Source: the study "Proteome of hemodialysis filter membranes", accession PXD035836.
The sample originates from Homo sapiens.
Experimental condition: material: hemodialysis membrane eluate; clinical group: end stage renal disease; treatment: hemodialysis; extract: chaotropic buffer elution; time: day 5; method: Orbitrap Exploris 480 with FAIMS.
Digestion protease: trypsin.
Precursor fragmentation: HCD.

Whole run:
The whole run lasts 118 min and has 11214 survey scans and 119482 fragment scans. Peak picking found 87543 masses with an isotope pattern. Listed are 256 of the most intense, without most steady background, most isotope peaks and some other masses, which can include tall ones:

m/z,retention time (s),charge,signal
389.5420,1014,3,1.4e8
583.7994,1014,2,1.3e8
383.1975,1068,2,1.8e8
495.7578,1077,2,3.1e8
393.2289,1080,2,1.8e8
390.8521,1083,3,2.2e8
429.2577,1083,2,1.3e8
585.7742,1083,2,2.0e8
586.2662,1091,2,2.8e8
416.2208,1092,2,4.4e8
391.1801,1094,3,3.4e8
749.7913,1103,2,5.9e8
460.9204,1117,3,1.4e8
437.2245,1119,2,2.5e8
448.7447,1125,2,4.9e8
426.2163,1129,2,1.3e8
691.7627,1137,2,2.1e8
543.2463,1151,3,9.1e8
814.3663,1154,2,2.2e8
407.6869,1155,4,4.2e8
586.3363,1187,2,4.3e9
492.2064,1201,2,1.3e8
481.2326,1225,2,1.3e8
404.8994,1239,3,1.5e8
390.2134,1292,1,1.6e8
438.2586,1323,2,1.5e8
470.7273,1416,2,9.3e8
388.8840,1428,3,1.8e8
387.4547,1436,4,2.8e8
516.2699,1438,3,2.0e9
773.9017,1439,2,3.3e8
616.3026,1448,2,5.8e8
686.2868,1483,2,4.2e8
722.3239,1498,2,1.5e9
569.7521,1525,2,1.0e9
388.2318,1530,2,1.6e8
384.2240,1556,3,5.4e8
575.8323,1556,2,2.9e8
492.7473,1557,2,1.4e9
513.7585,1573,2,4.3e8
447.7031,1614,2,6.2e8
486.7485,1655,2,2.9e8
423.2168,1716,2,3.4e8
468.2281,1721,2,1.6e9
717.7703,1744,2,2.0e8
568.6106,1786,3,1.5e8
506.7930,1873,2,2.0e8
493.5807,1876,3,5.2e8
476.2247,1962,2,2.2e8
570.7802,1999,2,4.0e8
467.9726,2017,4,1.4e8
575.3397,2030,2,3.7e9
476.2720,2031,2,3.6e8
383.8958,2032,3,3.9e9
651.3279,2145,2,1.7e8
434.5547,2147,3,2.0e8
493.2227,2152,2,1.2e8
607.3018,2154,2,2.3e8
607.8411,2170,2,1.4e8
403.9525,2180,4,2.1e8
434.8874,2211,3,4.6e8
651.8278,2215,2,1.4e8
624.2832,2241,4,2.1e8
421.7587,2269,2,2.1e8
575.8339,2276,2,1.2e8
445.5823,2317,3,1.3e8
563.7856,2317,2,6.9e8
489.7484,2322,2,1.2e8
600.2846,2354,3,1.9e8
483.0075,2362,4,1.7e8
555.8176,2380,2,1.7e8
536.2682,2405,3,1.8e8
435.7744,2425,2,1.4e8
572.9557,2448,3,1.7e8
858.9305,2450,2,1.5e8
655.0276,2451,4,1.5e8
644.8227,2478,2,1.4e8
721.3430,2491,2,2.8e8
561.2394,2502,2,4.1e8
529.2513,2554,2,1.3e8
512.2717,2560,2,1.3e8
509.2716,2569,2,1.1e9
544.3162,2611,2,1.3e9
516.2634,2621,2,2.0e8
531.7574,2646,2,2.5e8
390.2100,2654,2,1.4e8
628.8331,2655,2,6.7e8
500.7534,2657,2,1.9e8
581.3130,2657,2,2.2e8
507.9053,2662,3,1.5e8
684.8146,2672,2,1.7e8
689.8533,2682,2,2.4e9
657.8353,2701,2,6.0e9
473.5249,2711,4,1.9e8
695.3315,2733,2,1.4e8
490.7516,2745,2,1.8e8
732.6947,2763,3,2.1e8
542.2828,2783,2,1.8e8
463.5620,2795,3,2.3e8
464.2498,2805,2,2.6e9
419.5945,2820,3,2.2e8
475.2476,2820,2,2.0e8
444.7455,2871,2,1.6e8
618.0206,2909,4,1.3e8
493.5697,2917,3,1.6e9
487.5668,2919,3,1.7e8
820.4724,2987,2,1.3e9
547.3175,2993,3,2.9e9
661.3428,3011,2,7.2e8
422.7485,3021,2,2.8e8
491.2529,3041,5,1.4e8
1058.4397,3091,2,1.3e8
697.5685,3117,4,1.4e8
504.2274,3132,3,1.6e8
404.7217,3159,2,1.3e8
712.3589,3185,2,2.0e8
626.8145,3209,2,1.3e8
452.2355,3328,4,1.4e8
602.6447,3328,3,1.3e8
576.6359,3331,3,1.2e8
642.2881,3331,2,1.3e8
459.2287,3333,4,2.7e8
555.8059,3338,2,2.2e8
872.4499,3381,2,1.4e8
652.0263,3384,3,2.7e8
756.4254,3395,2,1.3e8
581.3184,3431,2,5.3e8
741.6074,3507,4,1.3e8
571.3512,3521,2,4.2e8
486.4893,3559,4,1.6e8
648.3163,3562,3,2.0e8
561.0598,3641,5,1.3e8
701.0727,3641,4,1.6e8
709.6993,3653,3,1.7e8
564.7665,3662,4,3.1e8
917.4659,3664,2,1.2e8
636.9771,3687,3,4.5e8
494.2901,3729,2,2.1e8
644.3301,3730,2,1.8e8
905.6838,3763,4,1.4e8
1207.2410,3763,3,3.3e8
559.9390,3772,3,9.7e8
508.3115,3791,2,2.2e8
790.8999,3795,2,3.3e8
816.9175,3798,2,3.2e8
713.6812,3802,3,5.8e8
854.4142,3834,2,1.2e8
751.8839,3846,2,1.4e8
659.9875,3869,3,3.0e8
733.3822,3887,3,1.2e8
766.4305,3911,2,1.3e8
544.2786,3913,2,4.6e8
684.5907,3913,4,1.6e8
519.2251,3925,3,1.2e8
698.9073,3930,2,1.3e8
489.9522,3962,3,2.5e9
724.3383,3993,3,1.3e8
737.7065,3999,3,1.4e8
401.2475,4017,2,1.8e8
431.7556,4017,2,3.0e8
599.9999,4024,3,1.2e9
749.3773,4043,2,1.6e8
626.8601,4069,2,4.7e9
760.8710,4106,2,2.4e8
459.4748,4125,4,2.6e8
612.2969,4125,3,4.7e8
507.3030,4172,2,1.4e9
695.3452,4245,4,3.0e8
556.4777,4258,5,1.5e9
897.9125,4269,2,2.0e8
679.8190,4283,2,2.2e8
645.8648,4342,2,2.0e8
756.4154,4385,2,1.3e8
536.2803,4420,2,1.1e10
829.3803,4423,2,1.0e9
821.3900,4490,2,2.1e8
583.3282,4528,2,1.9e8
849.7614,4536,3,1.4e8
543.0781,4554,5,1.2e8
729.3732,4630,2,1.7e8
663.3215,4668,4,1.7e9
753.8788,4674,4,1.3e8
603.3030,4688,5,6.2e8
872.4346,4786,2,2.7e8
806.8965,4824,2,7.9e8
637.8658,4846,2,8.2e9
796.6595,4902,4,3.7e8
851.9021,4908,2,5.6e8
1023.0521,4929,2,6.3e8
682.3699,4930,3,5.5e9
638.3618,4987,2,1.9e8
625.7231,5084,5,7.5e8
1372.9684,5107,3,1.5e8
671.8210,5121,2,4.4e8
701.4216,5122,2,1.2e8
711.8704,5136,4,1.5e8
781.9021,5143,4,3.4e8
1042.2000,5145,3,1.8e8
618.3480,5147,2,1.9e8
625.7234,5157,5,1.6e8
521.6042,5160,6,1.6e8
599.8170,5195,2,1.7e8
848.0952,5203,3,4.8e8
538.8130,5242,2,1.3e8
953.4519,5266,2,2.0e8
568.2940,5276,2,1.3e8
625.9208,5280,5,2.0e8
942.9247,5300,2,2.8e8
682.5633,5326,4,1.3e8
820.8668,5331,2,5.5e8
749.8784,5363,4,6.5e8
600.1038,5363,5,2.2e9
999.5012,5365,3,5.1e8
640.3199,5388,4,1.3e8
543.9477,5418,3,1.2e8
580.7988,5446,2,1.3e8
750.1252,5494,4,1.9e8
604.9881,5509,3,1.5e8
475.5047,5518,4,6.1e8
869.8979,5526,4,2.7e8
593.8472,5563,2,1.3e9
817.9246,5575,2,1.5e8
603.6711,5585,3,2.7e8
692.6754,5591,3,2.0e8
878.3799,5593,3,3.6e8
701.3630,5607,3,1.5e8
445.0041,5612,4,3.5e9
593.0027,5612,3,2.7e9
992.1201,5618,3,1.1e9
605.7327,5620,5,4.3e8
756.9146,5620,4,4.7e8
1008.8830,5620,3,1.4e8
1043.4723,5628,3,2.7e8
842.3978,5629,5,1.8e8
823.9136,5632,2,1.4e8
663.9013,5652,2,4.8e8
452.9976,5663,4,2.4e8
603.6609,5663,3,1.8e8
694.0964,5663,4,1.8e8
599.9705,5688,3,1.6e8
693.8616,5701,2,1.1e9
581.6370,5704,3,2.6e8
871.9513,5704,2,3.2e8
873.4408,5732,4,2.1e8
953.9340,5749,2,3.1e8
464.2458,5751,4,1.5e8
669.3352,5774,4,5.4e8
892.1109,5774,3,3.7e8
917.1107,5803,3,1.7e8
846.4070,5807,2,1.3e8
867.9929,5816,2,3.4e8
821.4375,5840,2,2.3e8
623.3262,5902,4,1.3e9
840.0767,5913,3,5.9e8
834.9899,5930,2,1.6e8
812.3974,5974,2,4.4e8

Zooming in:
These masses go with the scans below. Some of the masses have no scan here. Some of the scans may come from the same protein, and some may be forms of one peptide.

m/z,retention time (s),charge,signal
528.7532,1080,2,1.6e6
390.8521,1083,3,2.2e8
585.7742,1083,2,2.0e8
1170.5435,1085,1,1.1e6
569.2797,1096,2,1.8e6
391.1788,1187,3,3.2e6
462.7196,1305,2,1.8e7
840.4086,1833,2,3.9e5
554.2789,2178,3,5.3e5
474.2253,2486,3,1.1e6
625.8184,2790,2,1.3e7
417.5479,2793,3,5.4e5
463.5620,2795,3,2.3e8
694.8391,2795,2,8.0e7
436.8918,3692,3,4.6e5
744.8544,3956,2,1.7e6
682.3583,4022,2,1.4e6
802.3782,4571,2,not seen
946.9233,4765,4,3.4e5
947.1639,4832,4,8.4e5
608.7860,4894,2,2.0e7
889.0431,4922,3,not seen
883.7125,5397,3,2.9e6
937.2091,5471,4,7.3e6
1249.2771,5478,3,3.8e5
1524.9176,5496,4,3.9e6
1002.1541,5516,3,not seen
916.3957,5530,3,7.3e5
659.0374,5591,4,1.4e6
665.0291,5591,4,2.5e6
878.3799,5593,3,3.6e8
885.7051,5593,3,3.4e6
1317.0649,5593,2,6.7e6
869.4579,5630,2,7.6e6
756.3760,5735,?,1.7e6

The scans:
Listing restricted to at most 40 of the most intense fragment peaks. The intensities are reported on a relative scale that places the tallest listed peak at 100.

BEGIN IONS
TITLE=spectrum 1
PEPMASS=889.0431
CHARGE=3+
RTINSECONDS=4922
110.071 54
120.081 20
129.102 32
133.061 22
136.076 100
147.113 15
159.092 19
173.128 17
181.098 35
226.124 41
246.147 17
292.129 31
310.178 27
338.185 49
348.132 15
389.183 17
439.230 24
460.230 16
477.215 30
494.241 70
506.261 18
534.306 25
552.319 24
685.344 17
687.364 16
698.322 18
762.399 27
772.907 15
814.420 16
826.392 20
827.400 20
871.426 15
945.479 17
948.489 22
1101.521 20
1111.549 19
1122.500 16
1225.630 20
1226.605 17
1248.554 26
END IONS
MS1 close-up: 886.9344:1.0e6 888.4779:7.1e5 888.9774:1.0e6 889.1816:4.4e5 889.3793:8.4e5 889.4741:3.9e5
Ions assigned:
147.113	y1
310.178	y2
826.392	y6
1101.521	y8
1248.554	y9
129.102	y1-H2O
494.241	y3-H2O
120.081	immonium F
136.076	immonium Y
159.092	immonium W
827.400	y6 isotope
Top hit: DQDNDLNTGNC(cam)AVM(ox)FQGAWW(ox)YK (20%) / DQDNDLNTGNC(cam)AVM(ox)FQGAW(ox)WYK (20%)
Positional isomers that this scan does not fully resolve.
From: Ficolin-2 (FCN2, Q15485), if the peptide is right

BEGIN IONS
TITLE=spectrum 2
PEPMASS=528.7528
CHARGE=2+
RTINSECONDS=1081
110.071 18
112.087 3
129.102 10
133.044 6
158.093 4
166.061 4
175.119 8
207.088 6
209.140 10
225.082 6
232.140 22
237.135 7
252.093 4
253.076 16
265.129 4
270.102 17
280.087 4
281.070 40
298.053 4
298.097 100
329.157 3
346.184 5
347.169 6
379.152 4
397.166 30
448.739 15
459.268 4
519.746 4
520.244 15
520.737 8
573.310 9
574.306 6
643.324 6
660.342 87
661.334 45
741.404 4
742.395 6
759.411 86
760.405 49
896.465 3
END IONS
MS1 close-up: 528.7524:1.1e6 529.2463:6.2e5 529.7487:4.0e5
Ions assigned:
175.119	y1
232.140	y2
346.184	y3
459.268	y4
573.310	y5
660.342	y6
759.411	y7
896.465	y8
448.739	y8^2+
298.097	b2
397.166	b3
158.093	y1-NH3
329.157	y3-NH3
741.404	y7-H2O
280.087	b2-H2O
379.152	b3-H2O
133.044	a1
270.102	a2
519.746	precursor-H2O^2+
520.244	precursor-NH3^2+
209.140	int HV-CO
237.135	int HV
110.071	immonium H
112.087	immonium R-NH3
Top hit: C(cam)HVSNLNGR (99%)
From: Ficolin-2 (FCN2, Q15485)

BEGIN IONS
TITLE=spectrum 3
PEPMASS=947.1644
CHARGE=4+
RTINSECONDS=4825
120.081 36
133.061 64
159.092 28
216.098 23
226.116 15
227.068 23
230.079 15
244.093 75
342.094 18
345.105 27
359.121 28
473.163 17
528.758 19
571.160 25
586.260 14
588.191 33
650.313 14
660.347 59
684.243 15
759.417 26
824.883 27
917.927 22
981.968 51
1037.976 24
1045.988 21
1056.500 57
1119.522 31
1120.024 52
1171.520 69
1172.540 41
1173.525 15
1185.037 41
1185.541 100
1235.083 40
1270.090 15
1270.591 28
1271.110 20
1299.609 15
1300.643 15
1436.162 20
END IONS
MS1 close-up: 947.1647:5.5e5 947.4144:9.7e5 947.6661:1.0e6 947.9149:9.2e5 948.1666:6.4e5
Ions assigned:
660.347	y6
759.417	y7
1056.500	y9
528.758	y9^2+
1171.520	y10
586.260	y10^2+
1299.609	y11
650.313	y11^2+
824.883	y13^2+
917.927	y14^2+
981.968	y16^2+
1045.988	y17^2+
1119.522	y18^2+
1185.037	y19^2+
1270.090	y21^2+
244.093	b2
359.121	b3
473.163	b4
588.191	b5
227.068	b2-NH3
342.094	b3-NH3
571.160	b5-NH3
684.243	b6-NH3
216.098	a2
230.079	int DN
345.105	int DND
120.081	immonium F
159.092	immonium W
1120.024	y18^2+ isotope
1185.541	y19^2+ isotope
1270.591	y21^2+ isotope
Top hit: DQDNDLNTGNC(cam)AVMFQGAWWYKN(deam)C(cam)HVSNLNGR (99%)
From: Ficolin-2 (FCN2, Q15485)

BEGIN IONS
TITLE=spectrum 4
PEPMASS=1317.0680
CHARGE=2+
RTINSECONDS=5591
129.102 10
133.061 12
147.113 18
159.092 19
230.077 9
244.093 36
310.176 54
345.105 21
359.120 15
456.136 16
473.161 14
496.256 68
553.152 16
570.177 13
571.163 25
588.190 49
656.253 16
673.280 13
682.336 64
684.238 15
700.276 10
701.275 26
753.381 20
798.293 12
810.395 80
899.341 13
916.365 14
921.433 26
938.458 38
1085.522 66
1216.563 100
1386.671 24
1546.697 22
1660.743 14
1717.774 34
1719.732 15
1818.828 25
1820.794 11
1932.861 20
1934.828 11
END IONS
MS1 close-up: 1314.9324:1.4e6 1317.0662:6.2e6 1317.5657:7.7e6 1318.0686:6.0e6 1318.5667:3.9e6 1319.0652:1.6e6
Relative to scan 3, this peptide measures about 1152.51 Da lighter. Recurring here: scan 3's b2, b3, b4 and b5.
Ions assigned:
147.113	y1
310.176	y2
496.256	y3
682.336	y4
810.395	y6
938.458	y7
1085.522	y8
1216.563	y9
1386.671	y11
1546.697	y12
1660.743	y13
1717.774	y14
1818.828	y15
1932.861	y16
244.093	b2
359.120	b3
473.161	b4
588.190	b5
701.275	b6
916.365	b8
129.102	y1-H2O
921.433	y7-NH3
456.136	b4-NH3
570.177	b5-H2O
571.163	b5-NH3
798.293	b7-NH3
899.341	b8-NH3
673.280	a6
230.077	int DN
345.105	int DND
159.092	immonium W
Top hit: DQDNDLNTGNC(cam)AVMFQGAWWYK (99%)
From: Ficolin-2 (FCN2, Q15485)

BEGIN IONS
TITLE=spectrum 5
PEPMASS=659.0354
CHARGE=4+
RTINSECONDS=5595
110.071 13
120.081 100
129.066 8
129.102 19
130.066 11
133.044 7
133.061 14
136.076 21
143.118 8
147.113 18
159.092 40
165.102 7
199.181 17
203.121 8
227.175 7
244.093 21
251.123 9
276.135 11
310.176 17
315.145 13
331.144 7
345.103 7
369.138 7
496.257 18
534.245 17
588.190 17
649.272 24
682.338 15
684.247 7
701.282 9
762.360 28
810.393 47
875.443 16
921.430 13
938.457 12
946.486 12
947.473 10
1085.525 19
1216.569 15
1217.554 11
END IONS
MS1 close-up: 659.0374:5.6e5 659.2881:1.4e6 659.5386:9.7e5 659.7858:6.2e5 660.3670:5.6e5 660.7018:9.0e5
The same neutral mass as scan 4, at another charge and at about the same time. Shared peaks include scan 4's y1, y2, y3, y4, y6, y7, y8 and y9.
Ions assigned:
147.113	y1
310.176	y2
496.257	y3
682.338	y4
810.393	y6
938.457	y7
1085.525	y8
1216.569	y9
244.093	b2
588.190	b5
701.282	b6
129.102	y1-H2O
921.430	y7-NH3
684.247	b6-NH3
129.066	int GA
276.135	int FQ
315.145	int GAW
331.144	int C(cam)AV
345.103	int DND
120.081	immonium F
133.044	immonium C(cam)
136.076	immonium Y
159.092	immonium W
Top hit: DQDNDLNTGNC(cam)AVMFQGAWWYK (99%)
From: Ficolin-2 (FCN2, Q15485)

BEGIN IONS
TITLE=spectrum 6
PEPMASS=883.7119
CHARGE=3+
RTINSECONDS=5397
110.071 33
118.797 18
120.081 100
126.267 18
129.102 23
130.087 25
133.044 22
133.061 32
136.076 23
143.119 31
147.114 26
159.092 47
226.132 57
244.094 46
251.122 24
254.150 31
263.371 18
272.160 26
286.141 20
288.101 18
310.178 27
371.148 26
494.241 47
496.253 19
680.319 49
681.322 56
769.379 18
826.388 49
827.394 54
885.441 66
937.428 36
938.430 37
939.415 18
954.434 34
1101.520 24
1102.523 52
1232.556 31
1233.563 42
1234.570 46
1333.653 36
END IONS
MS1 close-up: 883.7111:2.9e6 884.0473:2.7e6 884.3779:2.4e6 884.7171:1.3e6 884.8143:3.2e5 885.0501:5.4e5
Ions assigned:
147.114	y1
310.178	y2
496.253	y3
769.379	y5
826.388	y6
954.434	y7
1101.520	y8
1232.556	y9
244.094	b2
129.102	y1-H2O
130.087	y1-NH3
680.319	y4-H2O
937.428	y7-NH3
120.081	immonium F
133.044	immonium C(cam)
136.076	immonium Y
159.092	immonium W
938.430	y7-NH3 isotope
1233.563	y9 isotope
1234.570	y9 2nd isotope
Top hit: DQDNDLNTGNC(cam)AVMFQGAW(ox)WYK (35%)
From: Ficolin-2 (FCN2, Q15485), if the peptide is right

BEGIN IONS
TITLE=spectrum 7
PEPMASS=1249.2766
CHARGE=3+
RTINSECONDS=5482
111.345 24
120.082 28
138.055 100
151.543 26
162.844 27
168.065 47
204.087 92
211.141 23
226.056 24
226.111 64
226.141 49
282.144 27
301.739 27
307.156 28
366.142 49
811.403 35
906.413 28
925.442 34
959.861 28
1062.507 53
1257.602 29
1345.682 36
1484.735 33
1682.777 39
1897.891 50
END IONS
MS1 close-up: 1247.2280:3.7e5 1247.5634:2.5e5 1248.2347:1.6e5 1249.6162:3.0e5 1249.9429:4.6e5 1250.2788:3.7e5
Ions assigned:
811.403	y7
925.442	y8
1062.507	y9
1682.777	y15
1897.891	y18
1257.602	y24^2+
906.413	b8
1345.682	b12
120.082	immonium F
Top hit: VADEAEKYNLVLGAFVEGSAGDSLTFHNNQSFSTK (60%)
From: Ficolin-2 (FCN2, Q15485), if the peptide is right

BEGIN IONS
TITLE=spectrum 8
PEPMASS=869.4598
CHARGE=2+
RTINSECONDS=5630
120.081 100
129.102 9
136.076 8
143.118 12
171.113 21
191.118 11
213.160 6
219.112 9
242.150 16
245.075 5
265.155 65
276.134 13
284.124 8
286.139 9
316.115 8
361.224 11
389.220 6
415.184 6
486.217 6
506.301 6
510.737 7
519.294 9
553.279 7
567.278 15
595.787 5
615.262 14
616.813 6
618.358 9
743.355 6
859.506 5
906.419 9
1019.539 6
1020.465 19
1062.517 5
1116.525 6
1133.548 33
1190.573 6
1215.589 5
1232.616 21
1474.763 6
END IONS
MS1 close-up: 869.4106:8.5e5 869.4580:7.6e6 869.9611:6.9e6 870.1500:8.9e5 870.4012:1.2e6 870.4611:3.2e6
Ions assigned:
265.155	y2
506.301	y5
171.113	b2
286.139	b3
415.184	b4
486.217	b5
615.262	b6
743.355	b7
906.419	b8
1020.465	b9
510.737	b9^2+
1133.548	b10
567.278	b10^2+
1232.616	b11
616.813	b11^2+
1116.525	b10-NH3
1215.589	b11-NH3
143.118	a2
191.118	int AF-CO
213.160	int LV
219.112	int AF
242.150	int LGA
245.075	int DE
276.134	int GAF
316.115	int ADE
389.220	int LGAF
519.294	int KYNL
120.081	immonium F
136.076	immonium Y
Top hit: VADEAEKYNLVLGAFV (99%)
From: Ficolin-2 (FCN2, Q15485)

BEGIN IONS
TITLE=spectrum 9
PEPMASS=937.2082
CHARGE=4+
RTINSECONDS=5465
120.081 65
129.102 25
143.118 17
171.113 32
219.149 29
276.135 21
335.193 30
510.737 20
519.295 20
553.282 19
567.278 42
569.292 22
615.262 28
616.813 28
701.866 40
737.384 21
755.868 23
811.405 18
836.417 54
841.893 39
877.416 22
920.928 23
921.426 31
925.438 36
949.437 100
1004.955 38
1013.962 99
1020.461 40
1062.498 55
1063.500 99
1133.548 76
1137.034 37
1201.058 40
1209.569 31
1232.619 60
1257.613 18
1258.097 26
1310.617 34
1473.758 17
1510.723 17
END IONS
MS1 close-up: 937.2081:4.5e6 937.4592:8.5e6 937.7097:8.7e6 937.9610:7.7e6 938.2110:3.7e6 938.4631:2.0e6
Relative to scan 8, the neutral mass is about 2007.90 Da heavier. Shared peaks include scan 8's b2, b6, b9, b9^2+, b10, b10^2+, b11 and b11^2+.
Ions assigned:
335.193	y3
569.292	y5
925.438	y8
1062.498	y9
1209.569	y10
1310.617	y11
1510.723	y13
755.868	y13^2+
841.893	y15^2+
877.416	y16^2+
920.928	y17^2+
949.437	y18^2+
1013.962	y19^2+
1063.500	y20^2+
1137.034	y21^2+
1201.058	y23^2+
171.113	b2
615.262	b6
1020.461	b9
510.737	b9^2+
1133.548	b10
567.278	b10^2+
1232.619	b11
616.813	b11^2+
701.866	b13^2+
1473.758	b14
737.384	b14^2+
129.102	y1-H2O
1004.955	y19-H2O^2+
143.118	a2
276.135	int GAF
519.295	int KYNL
120.081	immonium F
921.426	y17^2+ isotope
Top hit: VADEAEKYNLVLGAFVEGSAGDSLTFHNNQSFSTK (99%)
From: Ficolin-2 (FCN2, Q15485)

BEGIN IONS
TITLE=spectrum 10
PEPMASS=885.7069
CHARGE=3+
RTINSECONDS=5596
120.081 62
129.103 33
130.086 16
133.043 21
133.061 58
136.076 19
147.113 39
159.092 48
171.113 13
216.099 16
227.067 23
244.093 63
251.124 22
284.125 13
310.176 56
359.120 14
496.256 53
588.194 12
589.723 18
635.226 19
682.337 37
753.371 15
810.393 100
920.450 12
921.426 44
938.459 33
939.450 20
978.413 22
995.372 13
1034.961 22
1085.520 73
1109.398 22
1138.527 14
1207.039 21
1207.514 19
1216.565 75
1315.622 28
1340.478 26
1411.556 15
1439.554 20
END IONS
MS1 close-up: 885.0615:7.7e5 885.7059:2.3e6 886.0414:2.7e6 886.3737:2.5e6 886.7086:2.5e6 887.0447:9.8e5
Against scan 4, this peptide measures about 21.98 Da heavier. Shared peaks include that scan's y1, y2, y3, y4, y6, y7, y8 and y9.
Ions assigned:
147.113	y1
310.176	y2
496.256	y3
682.337	y4
753.371	y5
810.393	y6
938.459	y7
1085.520	y8
1216.565	y9
1315.622	y10
244.093	b2
359.120	b3
995.372	b9
1340.478	b12
1439.554	b13
129.103	y1-H2O
130.086	y1-NH3
921.426	y7-NH3
227.067	b2-NH3
216.099	a2
1411.556	a13
171.113	int AV
120.081	immonium F
133.043	immonium C(cam)
136.076	immonium Y
159.092	immonium W
Top hit: DQDNDLNTGNC(cam)AVMFQGAWWYK, carrying a sodium ion in place of a proton (+21.982 Da) at an undetermined site (90%)
From: Ficolin-2 (FCN2, Q15485)

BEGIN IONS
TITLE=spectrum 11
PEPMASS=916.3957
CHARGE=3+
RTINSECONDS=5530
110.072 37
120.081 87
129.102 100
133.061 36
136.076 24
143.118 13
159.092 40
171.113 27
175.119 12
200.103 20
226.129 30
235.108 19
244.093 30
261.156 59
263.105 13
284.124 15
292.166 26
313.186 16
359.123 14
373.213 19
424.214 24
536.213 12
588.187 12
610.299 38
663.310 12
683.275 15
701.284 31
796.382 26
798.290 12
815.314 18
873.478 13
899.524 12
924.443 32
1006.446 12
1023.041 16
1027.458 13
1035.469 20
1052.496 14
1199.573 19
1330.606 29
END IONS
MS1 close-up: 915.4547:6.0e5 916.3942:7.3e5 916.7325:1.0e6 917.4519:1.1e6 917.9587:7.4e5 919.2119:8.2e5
Against scan 4, the neutral mass is about 114.04 Da heavier. Shared peaks include scan 4's b2, b3, b5 and b6. Moved by the same mass: scan 4's y1 to 261.156 (y2 here), y2 to 424.214 (y3 here), y3 to 610.299 (y4 here), y4 to 796.382 (y5 here), y6 to 924.443 (y7 here).
Ions assigned:
133.061	y1
261.156	y2
424.214	y3
610.299	y4
796.382	y5
924.443	y7
1052.496	y8
1199.573	y9
1330.606	y10
244.093	b2
359.123	b3
588.187	b5
701.284	b6
815.314	b7
1035.469	y8-NH3
683.275	b6-H2O
798.290	b7-NH3
143.118	int AV-CO
171.113	int AV
292.166	int YK
120.081	immonium F
136.076	immonium Y
159.092	immonium W
Top hit: DQDNDLNTGNC(cam)AVMFQGAWWYKN (99%)
From: Ficolin-2 (FCN2, Q15485)

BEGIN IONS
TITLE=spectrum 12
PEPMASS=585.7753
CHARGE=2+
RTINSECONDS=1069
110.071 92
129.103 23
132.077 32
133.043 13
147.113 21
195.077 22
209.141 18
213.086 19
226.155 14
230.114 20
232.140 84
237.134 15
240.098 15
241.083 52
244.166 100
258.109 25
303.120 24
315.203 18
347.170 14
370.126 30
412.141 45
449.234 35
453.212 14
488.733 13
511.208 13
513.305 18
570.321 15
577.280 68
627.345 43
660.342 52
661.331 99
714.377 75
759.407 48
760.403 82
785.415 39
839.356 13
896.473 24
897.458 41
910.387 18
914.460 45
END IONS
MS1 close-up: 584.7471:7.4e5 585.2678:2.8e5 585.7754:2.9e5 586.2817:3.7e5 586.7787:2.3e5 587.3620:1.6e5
Relative to scan 2, the neutral mass is about 114.05 Da heavier. Recurring here: that scan's y2, y6, y7 and y8. Moved by the same mass: that scan's b2 to 412.141 (b3 here), b3 to 511.208 (b4 here).
Ions assigned:
232.140	y2
660.342	y6
759.407	y7
896.473	y8
412.141	b3
511.208	b4
110.071	immonium H
133.043	immonium C(cam)
Top hit: NC(cam)HVSNLNGR (90%)
From: Ficolin-2 (FCN2, Q15485)
Probably mixed in: QEEASGGPTAPK (2+), giving y1 147.113, y2 244.166, b2 258.109, y3 315.203, y5 513.305, y6 570.321, y7 627.345, y8 714.377, y9 785.415, y10 914.460

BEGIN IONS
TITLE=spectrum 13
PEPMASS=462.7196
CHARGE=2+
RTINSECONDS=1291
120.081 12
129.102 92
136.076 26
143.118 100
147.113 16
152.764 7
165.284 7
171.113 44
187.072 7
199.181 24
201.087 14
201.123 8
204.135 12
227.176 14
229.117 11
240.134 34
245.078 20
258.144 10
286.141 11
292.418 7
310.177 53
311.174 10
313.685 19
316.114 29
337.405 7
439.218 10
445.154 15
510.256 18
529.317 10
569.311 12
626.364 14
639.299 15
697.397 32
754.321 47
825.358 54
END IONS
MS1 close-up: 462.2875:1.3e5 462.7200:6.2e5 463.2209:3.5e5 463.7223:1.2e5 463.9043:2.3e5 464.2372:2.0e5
Ions assigned:
310.177	y2
439.218	y3
510.256	y4
639.299	y5
754.321	y6
825.358	y7
171.113	b2
286.141	b3
143.118	a2
258.144	a3
187.072	int AD
201.087	int EA
245.078	int DE
316.114	int ADE
445.154	int DEAE
136.076	immonium Y
Top hit: VADEAEKY (99%)
From: Ficolin-2 (FCN2, Q15485) (or a close relative)

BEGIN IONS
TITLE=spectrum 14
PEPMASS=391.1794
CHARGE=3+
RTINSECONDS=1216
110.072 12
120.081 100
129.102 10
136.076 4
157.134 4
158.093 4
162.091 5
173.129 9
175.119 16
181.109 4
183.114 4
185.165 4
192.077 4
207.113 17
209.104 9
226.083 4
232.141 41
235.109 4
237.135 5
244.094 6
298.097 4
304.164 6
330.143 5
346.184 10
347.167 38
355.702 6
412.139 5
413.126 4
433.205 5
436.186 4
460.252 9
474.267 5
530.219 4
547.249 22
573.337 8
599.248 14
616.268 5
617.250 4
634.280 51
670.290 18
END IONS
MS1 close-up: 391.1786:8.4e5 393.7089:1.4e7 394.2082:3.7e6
Ions assigned:
175.119	y1
232.141	y2
347.167	y3
460.252	y4
412.139	b3
158.093	y1-NH3
330.143	y3-NH3
110.072	immonium H
Top hit: NC(cam)HVSNLN(deam)GR (99%)
From: Ficolin-2 (FCN2, Q15485)

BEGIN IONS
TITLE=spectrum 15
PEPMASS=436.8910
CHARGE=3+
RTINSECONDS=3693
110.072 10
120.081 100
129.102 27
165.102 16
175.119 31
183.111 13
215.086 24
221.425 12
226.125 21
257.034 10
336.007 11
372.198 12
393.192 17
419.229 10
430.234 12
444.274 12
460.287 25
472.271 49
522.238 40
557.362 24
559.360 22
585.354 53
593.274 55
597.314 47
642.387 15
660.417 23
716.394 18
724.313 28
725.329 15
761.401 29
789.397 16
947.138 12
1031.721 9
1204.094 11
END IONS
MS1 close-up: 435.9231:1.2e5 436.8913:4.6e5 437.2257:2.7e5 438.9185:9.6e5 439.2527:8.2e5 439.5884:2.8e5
Ions assigned:
175.119	y1
393.192	y3
522.238	y4
593.274	y5
724.313	y6
472.271	b4
585.354	b5
716.394	b6
444.274	a4
557.362	a5
Top hit: RMALLMAEMSR (99%)
From: Vinculin (VCL, P18206)

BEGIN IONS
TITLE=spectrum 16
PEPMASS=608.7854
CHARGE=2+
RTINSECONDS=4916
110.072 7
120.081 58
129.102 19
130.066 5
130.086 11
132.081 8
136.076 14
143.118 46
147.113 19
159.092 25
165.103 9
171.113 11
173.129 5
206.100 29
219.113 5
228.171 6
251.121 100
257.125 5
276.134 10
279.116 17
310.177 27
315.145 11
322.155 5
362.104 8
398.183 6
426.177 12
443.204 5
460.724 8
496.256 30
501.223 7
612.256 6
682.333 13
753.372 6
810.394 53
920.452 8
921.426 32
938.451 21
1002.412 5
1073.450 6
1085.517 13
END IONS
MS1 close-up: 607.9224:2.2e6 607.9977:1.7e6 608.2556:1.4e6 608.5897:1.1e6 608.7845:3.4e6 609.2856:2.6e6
Against scan 5, this peptide measures about 1416.56 Da lighter. Shared peaks include that scan's y1, y2, y3, y4, y6, y7 and y8.
Ions assigned:
147.113	y1
310.177	y2
496.256	y3
682.333	y4
753.372	y5
810.394	y6
938.451	y7
1085.517	y8
279.116	b2
129.102	y1-H2O
130.086	y1-NH3
921.426	y7-NH3
251.121	a2
257.125	int QGA
276.134	int FQ
315.145	int GAW
443.204	int QGAW
501.223	int GAWW
120.081	immonium F
136.076	immonium Y
159.092	immonium W
Top hit: MFQGAWWYK (99%)
From: Ficolin-2 (FCN2, Q15485)

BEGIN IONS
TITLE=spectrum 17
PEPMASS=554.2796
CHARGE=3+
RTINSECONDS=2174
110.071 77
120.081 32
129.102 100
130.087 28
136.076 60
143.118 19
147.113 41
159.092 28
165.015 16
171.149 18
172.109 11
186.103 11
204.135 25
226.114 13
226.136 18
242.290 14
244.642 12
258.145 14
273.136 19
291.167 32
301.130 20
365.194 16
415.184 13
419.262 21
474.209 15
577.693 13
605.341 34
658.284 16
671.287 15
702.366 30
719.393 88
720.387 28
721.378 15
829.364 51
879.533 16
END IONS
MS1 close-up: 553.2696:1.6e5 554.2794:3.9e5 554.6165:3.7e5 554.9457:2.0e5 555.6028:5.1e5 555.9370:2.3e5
Ions assigned:
147.113	y1
204.135	y2
291.167	y3
419.262	y4
605.341	y5
829.364	b9
415.184	b9^2+
129.102	y1-H2O
130.087	y1-NH3
273.136	int NW-CO
301.130	int NW
110.071	immonium H
120.081	immonium F
159.092	immonium W
Top hit: GTHGSFANGINWKSGK (99%)
From: Ficolin-2 (FCN2, Q15485)

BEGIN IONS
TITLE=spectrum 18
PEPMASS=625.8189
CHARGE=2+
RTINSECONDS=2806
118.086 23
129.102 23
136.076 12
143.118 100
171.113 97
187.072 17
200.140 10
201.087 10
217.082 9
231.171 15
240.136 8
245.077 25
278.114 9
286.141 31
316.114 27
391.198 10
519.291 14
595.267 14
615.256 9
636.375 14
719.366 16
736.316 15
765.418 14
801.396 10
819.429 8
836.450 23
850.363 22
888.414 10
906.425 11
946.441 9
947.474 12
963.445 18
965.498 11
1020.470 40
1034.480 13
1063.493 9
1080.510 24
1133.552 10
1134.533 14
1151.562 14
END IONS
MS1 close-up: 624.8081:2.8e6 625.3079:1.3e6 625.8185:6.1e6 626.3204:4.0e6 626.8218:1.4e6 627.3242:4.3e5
Relative to scan 13, the neutral mass is about 326.20 Da heavier. The peaks in common include that scan's b2 and b3. Shifted by that mass: that scan's y2 to 636.375 (y5 here), y3 to 765.418 (y6 here), y4 to 836.450 (y7 here), y5 to 965.498 (y8 here), y7 to 1151.562 (y10 here).
Ions assigned:
118.086	y1
231.171	y2
636.375	y5
765.418	y6
836.450	y7
965.498	y8
1151.562	y10
171.113	b2
286.141	b3
615.256	b6
906.425	b8
1020.470	b9
1133.552	b10
819.429	y7-NH3
1063.493	y9-NH3
1134.533	y10-NH3
888.414	b8-H2O
143.118	a2
187.072	int AD
201.087	int EA
217.082	int DE-CO
245.077	int DE
278.114	int YN
316.114	int ADE
391.198	int YNL
519.291	int KYNL
136.076	immonium Y
Top hit: VADEAEKYNLV (99%)
From: Ficolin-2 (FCN2, Q15485)

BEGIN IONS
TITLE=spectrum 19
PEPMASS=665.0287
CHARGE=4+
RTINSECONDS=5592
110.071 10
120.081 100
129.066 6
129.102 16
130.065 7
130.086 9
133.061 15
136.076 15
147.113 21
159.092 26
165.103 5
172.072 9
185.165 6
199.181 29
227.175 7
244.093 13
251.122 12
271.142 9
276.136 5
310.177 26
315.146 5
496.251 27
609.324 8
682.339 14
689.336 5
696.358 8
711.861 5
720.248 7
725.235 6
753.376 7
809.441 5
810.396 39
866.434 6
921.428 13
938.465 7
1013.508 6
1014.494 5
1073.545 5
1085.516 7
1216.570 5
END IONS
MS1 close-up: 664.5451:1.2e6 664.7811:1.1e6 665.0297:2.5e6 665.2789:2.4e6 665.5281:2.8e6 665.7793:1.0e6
Relative to scan 4, the neutral mass is about 23.96 Da heavier. The peaks in common include that scan's y1, y2, y3, y4, y6, y7, y8 and y9. Moved by the same mass: scan 4's b6 to 725.235.
Ions assigned:
147.113	y1
310.177	y2
496.251	y3
682.339	y4
753.376	y5
810.396	y6
938.465	y7
1085.516	y8
1216.570	y9
244.093	b2
725.235	b6
129.102	y1-H2O
130.086	y1-NH3
921.428	y7-NH3
129.066	int GA
172.072	int GN
276.136	int FQ
315.146	int GAW
120.081	immonium F
136.076	immonium Y
159.092	immonium W
Top hit: DQDNDLNTGNC(cam)AVMFQGAWWYK + an aluminium ion in place of three protons (+23.958 Da) (site open) (90%)
From: Ficolin-2 (FCN2, Q15485)

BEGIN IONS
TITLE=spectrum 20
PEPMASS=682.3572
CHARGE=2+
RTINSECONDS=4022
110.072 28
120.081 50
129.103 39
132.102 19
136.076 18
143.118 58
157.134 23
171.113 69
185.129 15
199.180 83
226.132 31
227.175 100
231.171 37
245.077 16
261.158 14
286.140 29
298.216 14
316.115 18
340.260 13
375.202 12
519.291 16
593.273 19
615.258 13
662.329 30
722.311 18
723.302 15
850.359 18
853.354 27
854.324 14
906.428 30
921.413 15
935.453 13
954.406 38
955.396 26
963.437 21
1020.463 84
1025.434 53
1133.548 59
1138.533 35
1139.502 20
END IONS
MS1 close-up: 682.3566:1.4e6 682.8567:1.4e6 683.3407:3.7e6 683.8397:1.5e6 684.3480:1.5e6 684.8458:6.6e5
Against scan 18, the neutral mass is about 113.08 Da heavier. The peaks in common include scan 18's b2, b3, b6, b8, b9 and b10.
Ions assigned:
132.102	y1
231.171	y2
171.113	b2
286.140	b3
615.258	b6
906.428	b8
1020.463	b9
1133.548	b10
143.118	a2
316.115	int ADE
519.291	int KYNL
136.076	immonium Y
Top hit: VADEAEKYNLVL (99%)
From: Ficolin-2 (FCN2, Q15485)

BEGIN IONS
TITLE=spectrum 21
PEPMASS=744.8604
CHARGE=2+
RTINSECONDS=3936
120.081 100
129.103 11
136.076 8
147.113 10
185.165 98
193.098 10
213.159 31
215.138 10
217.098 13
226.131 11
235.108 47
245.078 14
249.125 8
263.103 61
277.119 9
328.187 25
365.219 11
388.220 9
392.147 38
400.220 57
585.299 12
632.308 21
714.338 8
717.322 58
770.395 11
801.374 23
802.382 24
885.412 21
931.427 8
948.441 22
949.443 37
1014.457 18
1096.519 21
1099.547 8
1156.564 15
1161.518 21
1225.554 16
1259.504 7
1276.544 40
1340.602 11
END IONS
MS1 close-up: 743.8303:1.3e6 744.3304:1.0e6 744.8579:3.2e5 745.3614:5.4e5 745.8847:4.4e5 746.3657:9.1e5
Ions assigned:
147.113	y1
365.219	y3
770.395	y6
885.412	y7
1014.457	y8
1161.518	y9
1276.544	y10
213.159	b2
328.187	b3
129.103	y1-H2O
185.165	a2
235.108	int DF-CO
245.078	int ED
249.125	int FE-CO
263.103	int DF
277.119	int FE
392.147	int DFE
120.081	immonium F
136.076	immonium Y
Top hit: LVDFEDNYQFAK (99%)
From: Ficolin-2 (FCN2, Q15485)

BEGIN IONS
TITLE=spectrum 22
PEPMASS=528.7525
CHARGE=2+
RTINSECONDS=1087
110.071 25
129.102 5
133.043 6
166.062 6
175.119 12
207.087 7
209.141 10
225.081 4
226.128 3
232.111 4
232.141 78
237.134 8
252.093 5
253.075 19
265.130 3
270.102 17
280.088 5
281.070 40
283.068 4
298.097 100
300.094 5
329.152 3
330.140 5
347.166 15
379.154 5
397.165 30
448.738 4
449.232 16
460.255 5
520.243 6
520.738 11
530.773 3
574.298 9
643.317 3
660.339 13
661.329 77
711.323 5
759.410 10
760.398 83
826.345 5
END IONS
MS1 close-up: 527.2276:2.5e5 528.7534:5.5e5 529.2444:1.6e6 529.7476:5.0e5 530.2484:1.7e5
Same precursor as scan 2 and at about the same time. Recurring here: that scan's b2, b3, y1, y2, y6, y7 and y8^2+.
Ions assigned:
175.119	y1
232.141	y2
660.339	y6
759.410	y7
448.738	y8^2+
298.097	b2
397.165	b3
711.323	b6
329.152	y3-NH3
643.317	y6-NH3
280.088	b2-H2O
379.154	b3-H2O
133.043	a1
270.102	a2
520.243	precursor-NH3^2+
209.141	int HV-CO
237.134	int HV
110.071	immonium H
Top hit: C(cam)HVSNLNGR (99%)
From: Ficolin-2 (FCN2, Q15485)

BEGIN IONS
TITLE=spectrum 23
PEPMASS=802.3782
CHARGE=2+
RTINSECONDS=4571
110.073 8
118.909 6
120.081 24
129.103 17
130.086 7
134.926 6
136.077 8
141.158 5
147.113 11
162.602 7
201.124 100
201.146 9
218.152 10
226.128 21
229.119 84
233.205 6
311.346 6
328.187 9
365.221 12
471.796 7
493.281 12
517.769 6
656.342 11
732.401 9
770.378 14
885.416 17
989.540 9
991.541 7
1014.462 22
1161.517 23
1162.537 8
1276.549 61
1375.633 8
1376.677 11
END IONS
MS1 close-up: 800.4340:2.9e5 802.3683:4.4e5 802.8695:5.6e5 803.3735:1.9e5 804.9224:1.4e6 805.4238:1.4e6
Against scan 21, the neutral mass is about 115.04 Da heavier. The peaks in common include scan 21's y1, y3, y6, y7, y8, y9 and y10. Moved by the same mass: that scan's b2 to 328.187 (b3 here).
Ions assigned:
147.113	y1
218.152	y2
365.221	y3
493.281	y4
656.342	y5
770.378	y6
885.416	y7
1014.462	y8
1161.517	y9
1276.549	y10
1375.633	y11
229.119	b2
328.187	b3
129.103	y1-H2O
130.086	y1-NH3
201.124	a2
120.081	immonium F
136.077	immonium Y
Top hit: DLVDFEDNYQFAK (90%)
From: Ficolin-2 (FCN2, Q15485)

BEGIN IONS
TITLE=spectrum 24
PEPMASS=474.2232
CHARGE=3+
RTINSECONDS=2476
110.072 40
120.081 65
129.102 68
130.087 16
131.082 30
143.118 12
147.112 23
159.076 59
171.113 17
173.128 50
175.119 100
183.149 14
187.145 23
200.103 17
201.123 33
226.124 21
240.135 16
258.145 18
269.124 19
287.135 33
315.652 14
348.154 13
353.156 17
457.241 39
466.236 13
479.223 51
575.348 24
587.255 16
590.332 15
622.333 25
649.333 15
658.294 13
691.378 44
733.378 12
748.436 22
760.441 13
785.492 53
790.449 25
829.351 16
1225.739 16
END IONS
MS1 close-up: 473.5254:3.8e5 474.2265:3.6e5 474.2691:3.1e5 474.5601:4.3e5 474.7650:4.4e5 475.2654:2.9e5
Ions assigned:
147.112	y1
479.223	y3
649.333	y5
159.076	b2
353.156	b4
587.255	b6
658.294	b7
829.351	b9
129.102	y1-H2O
130.087	y1-NH3
348.154	y2-NH3
131.082	a2
110.072	immonium H
120.081	immonium F
Top hit: GTHGSFANGINW(diox)K (90%)
From: Ficolin-2 (FCN2, Q15485)

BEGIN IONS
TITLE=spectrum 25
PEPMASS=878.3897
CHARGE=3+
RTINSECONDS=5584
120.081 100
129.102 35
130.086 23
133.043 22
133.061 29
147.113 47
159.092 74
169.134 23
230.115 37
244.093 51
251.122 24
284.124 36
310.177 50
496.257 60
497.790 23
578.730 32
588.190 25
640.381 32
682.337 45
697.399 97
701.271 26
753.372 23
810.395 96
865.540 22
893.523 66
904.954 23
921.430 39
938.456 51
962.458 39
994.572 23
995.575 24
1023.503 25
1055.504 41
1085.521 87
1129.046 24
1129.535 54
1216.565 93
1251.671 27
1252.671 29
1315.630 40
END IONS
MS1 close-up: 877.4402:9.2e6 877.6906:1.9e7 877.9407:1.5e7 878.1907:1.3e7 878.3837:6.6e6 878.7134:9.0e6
Same neutral mass as scan 4, at another charge and at about the same time. The peaks in common include that scan's y1, y2, y3, y4, y6, y7, y8 and y9.
Ions assigned:
147.113	y1
310.177	y2
496.257	y3
682.337	y4
753.372	y5
810.395	y6
938.456	y7
1085.521	y8
1216.565	y9
1315.630	y10
244.093	b2
588.190	b5
701.271	b6
129.102	y1-H2O
130.086	y1-NH3
921.430	y7-NH3
120.081	immonium F
133.043	immonium C(cam)
159.092	immonium W
Top hit: DQDNDLNTGNC(cam)AVMFQGAWWYK (90%)
From: Ficolin-2 (FCN2, Q15485)

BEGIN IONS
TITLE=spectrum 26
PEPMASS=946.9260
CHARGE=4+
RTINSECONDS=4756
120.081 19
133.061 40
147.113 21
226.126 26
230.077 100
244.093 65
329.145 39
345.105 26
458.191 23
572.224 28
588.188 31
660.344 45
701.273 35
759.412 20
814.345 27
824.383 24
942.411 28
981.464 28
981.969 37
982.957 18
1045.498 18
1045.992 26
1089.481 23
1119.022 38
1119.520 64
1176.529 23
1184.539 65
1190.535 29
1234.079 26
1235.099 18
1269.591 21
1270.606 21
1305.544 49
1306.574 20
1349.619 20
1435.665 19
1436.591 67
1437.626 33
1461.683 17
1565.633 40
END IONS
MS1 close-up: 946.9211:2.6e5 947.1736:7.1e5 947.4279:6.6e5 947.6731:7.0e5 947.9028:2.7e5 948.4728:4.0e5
Compared with scan 3, the neutral mass is about 0.95 Da lighter. The peaks in common include that scan's b2, b5, y6 and y7. Moved by the same mass, divided by the ion's charge: that scan's y17^2+ to 1045.498, y18^2+ to 1119.022, y19^2+ to 1184.539, y21^2+ to 1269.591.
Ions assigned:
660.344	y6
759.412	y7
1461.683	y12
824.383	y13^2+
981.464	y16^2+
1045.498	y17^2+
1119.022	y18^2+
1184.539	y19^2+
1234.079	y20^2+
1269.591	y21^2+
1349.619	y22^2+
244.093	b2
588.188	b5
701.273	b6
1436.591	b24-NH3^2+
942.411	precursor-H2O^4+
230.077	int DN
345.105	int DND
120.081	immonium F
981.969	y16^2+ isotope
1045.992	y17^2+ isotope
1119.520	y18^2+ isotope
Top hit: DQDNDLNTGNC(cam)AVMFQGAWWYKNC(cam)HVSNLNGR (90%)
From: Ficolin-2 (FCN2, Q15485)

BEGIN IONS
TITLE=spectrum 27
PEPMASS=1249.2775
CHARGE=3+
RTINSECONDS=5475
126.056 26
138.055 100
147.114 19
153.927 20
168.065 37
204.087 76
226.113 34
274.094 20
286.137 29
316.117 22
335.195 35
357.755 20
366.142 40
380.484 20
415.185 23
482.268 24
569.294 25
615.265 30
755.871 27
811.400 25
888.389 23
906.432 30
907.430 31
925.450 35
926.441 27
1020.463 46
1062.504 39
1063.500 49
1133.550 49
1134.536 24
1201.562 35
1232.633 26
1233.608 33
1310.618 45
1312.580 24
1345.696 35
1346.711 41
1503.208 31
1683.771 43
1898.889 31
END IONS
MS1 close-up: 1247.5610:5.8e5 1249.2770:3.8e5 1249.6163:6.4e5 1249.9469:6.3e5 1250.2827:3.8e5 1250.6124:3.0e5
The same neutral mass as scan 9, in a different charge state and at about the same time. Shared peaks include scan 9's b11, y3, y5, y8, y9, y11, y13^2+ and y20^2+.
Ions assigned:
147.114	y1
335.195	y3
482.268	y4
569.294	y5
811.400	y7
925.450	y8
1062.504	y9
1310.618	y11
755.871	y13^2+
1063.500	y20^2+
286.137	b3
415.185	b4
615.265	b6
906.432	b8
1020.463	b9
1133.550	b10
1232.633	b11
1345.696	b12
907.430	y8-H2O
316.117	int ADE
1346.711	b12 isotope
Top hit: VADEAEKYNLVLGAFVEGSAGDSLTFHNNQSFSTK (99%)
From: Ficolin-2 (FCN2, Q15485)

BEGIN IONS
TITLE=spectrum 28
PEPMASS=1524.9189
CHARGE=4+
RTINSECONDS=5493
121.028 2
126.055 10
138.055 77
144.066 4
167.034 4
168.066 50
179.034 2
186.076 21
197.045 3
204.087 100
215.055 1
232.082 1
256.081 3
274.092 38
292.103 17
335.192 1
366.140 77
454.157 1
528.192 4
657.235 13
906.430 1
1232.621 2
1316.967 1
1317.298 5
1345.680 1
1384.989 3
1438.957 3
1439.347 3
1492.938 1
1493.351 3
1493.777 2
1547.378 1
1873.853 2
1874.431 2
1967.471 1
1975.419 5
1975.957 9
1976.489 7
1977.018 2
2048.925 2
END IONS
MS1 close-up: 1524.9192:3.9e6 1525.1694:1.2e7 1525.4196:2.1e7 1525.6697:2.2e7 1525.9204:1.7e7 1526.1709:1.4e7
Ions assigned: nothing assigned
Top hit: not identified

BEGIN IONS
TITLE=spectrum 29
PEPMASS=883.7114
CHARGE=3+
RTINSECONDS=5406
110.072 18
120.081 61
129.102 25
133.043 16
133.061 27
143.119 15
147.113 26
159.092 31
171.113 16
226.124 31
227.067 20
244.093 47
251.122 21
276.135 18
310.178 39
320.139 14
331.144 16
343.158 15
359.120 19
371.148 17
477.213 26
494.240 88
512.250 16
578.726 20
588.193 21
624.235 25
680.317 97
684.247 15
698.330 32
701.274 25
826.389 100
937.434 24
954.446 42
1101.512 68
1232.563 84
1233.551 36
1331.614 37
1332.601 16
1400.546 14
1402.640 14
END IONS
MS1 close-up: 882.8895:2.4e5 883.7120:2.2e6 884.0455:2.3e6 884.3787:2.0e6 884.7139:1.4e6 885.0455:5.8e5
Relative to scan 25, the neutral mass is about 15.97 Da heavier. Shared peaks include scan 25's b2, b5, b6, y1 and y2. Moved by the same mass: scan 25's y10 to 1331.614.
Ions assigned:
147.113	y1
310.178	y2
512.250	y3
698.330	y4
826.389	y6
954.446	y7
1101.512	y8
1232.563	y9
1331.614	y10
244.093	b2
359.120	b3
588.193	b5
701.274	b6
129.102	y1-H2O
494.240	y3-H2O
680.317	y4-H2O
227.067	b2-NH3
684.247	b6-NH3
1400.546	b13-NH3
143.119	int AV-CO
171.113	int AV
276.135	int FQ
331.144	int C(cam)AV
120.081	immonium F
133.043	immonium C(cam)
159.092	immonium W
Top hit: DQDNDLNTGNC(cam)AVMFQGAWW(ox)YK (98%)
From: Ficolin-2 (FCN2, Q15485)

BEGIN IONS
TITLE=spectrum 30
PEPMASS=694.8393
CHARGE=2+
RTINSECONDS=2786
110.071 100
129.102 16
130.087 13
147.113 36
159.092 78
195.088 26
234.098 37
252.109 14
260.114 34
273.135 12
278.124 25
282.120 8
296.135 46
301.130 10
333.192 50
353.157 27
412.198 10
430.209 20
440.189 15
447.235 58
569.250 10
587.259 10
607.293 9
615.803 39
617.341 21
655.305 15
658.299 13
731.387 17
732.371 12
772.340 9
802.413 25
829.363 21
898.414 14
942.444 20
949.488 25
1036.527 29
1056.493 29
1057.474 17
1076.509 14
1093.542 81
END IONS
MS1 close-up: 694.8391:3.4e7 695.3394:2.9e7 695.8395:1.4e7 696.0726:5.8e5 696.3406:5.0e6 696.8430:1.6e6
Compared with scan 24, this peptide measures about 31.98 Da lighter. Shared peaks include that scan's b4, b6, b7, b9 and y1. Moved by the same mass: that scan's y3 to 447.235, y5 to 617.341.
Ions assigned:
147.113	y1
333.192	y2
447.235	y3
617.341	y5
731.387	y6
802.413	y7
949.488	y8
1036.527	y9
1093.542	y10
615.803	y11^2+
296.135	b3
353.157	b4
440.189	b5
587.259	b6
658.299	b7
772.340	b8
829.363	b9
942.444	b10
1056.493	b11
129.102	y1-H2O
130.087	y1-NH3
430.209	y3-NH3
1076.509	y10-NH3
607.293	y11-NH3^2+
278.124	b3-H2O
569.250	b6-H2O
195.088	int HG
273.135	int NW-CO
282.120	int HGS
301.130	int NW
110.071	immonium H
159.092	immonium W
Top hit: GTHGSFANGINWK (99%)
From: Ficolin-2 (FCN2, Q15485)

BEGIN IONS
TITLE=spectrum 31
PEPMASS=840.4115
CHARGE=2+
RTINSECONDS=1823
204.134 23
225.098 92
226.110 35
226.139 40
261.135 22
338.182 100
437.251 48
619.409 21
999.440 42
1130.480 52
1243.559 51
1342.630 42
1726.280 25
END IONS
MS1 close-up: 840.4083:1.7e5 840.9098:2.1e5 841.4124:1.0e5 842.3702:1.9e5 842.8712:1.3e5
Ions assigned:
204.134	y2
999.440	y9
1130.480	y10
1243.559	y11
1342.630	y12
225.098	b2
338.182	b3
437.251	b4
Top hit: SHLVIMHEEGEVDGK (90%)
From: Vinculin (VCL, P18206)

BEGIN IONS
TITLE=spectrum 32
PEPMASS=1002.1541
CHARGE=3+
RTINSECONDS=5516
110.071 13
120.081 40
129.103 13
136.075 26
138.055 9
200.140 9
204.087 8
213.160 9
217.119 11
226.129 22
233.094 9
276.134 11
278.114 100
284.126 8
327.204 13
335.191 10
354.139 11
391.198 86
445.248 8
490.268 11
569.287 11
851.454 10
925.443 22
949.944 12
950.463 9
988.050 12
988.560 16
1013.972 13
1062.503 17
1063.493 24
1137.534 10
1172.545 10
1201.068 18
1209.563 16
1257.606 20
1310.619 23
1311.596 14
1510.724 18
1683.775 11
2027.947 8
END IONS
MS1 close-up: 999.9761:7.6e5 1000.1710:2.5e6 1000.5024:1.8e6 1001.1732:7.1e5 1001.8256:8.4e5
Ions assigned:
335.191	y3
569.287	y5
925.443	y8
1062.503	y9
1209.563	y10
1310.619	y11
1510.724	y13
1013.972	y19^2+
1063.493	y20^2+
1172.545	y22^2+
1201.068	y23^2+
1257.606	y24^2+
278.114	b2
391.198	b3
490.268	b4
129.103	y1-H2O
213.160	int LV
276.134	int GAF
327.204	int NLV
110.071	immonium H
120.081	immonium F
136.075	immonium Y
Top hit: YNLVLGAFVEGSAGDSLTFHNNQSFSTK with an M+1 precursor (99%)
From: Ficolin-2 (FCN2, Q15485)

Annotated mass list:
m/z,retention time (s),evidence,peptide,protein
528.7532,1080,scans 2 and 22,C(cam)HVSNLNGR,FCN2
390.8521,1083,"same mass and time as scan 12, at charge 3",NC(cam)HVSNLNGR,FCN2
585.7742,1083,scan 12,NC(cam)HVSNLNGR,FCN2
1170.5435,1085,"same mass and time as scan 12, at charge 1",NC(cam)HVSNLNGR,FCN2
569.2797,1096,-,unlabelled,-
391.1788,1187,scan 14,NC(cam)HVSNLN(deam)GR,FCN2
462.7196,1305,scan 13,VADEAEKY,FCN2 (or a close relative)
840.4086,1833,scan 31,SHLVIMHEEGEVDGK,VCL
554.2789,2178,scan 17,GTHGSFANGINWKSGK,FCN2
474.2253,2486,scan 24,GTHGSFANGINW(diox)K,FCN2
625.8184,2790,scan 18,VADEAEKYNLV,FCN2
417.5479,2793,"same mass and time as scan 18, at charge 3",VADEAEKYNLV,FCN2
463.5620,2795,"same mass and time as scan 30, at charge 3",GTHGSFANGINWK,FCN2
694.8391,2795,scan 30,GTHGSFANGINWK,FCN2
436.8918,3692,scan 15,RMALLMAEMSR,VCL
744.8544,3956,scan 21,LVDFEDNYQFAK,FCN2
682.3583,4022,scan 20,VADEAEKYNLVL,FCN2
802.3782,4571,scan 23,DLVDFEDNYQFAK,FCN2
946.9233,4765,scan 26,DQDNDLNTGNC(cam)AVMFQGAWWYKNC(cam)HVSNLNGR,FCN2
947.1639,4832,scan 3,DQDNDLNTGNC(cam)AVMFQGAWWYKN(deam)C(cam)HVSNLNGR,FCN2
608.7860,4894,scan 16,MFQGAWWYK,FCN2
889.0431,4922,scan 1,DQDNDLNTGNC(cam)AVM(ox)FQGAWW(ox)YK (only a guess),"FCN2, if the peptide is right"
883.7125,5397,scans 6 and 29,DQDNDLNTGNC(cam)AVMFQGAWW(ox)YK,FCN2
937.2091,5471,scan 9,VADEAEKYNLVLGAFVEGSAGDSLTFHNNQSFSTK,FCN2
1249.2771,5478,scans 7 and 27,VADEAEKYNLVLGAFVEGSAGDSLTFHNNQSFSTK,FCN2
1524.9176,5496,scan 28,unlabelled,-
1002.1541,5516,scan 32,YNLVLGAFVEGSAGDSLTFHNNQSFSTK with an M+1 precursor,FCN2
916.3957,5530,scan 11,DQDNDLNTGNC(cam)AVMFQGAWWYKN,FCN2
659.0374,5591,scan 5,DQDNDLNTGNC(cam)AVMFQGAWWYK,FCN2
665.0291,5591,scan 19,DQDNDLNTGNC(cam)AVMFQGAWWYK + an aluminium ion in place of three protons (+23.958 Da) (site open),FCN2
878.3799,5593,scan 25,DQDNDLNTGNC(cam)AVMFQGAWWYK,FCN2
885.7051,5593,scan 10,DQDNDLNTGNC(cam)AVMFQGAWWYK + a sodium ion in place of a proton (+21.982 Da) (site open),FCN2
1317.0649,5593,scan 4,DQDNDLNTGNC(cam)AVMFQGAWWYK,FCN2
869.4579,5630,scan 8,VADEAEKYNLVLGAFV,FCN2
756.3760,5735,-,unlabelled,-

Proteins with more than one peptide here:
- Scans 2, 3, 4, 5, 8, 9, 10, 11, 12, 13, 14, 16, 17, 18, 19, 20, 21, 22, 23, 24, 25, 26, 27, 29, 30 and 32: 16 peptides of Ficolin-2 (FCN2, Q15485). These scans cover residues 194-206, 212-278 and 282-297 of its 313 residues. 1 of the peptides could also come from a close relative. Scans 1, 6 and 7 may belong here too.
- Scans 15 and 31: 2 peptides of Vinculin (VCL, P18206). These scans cover residues 21-35 and 993-1003 of its 1134 residues.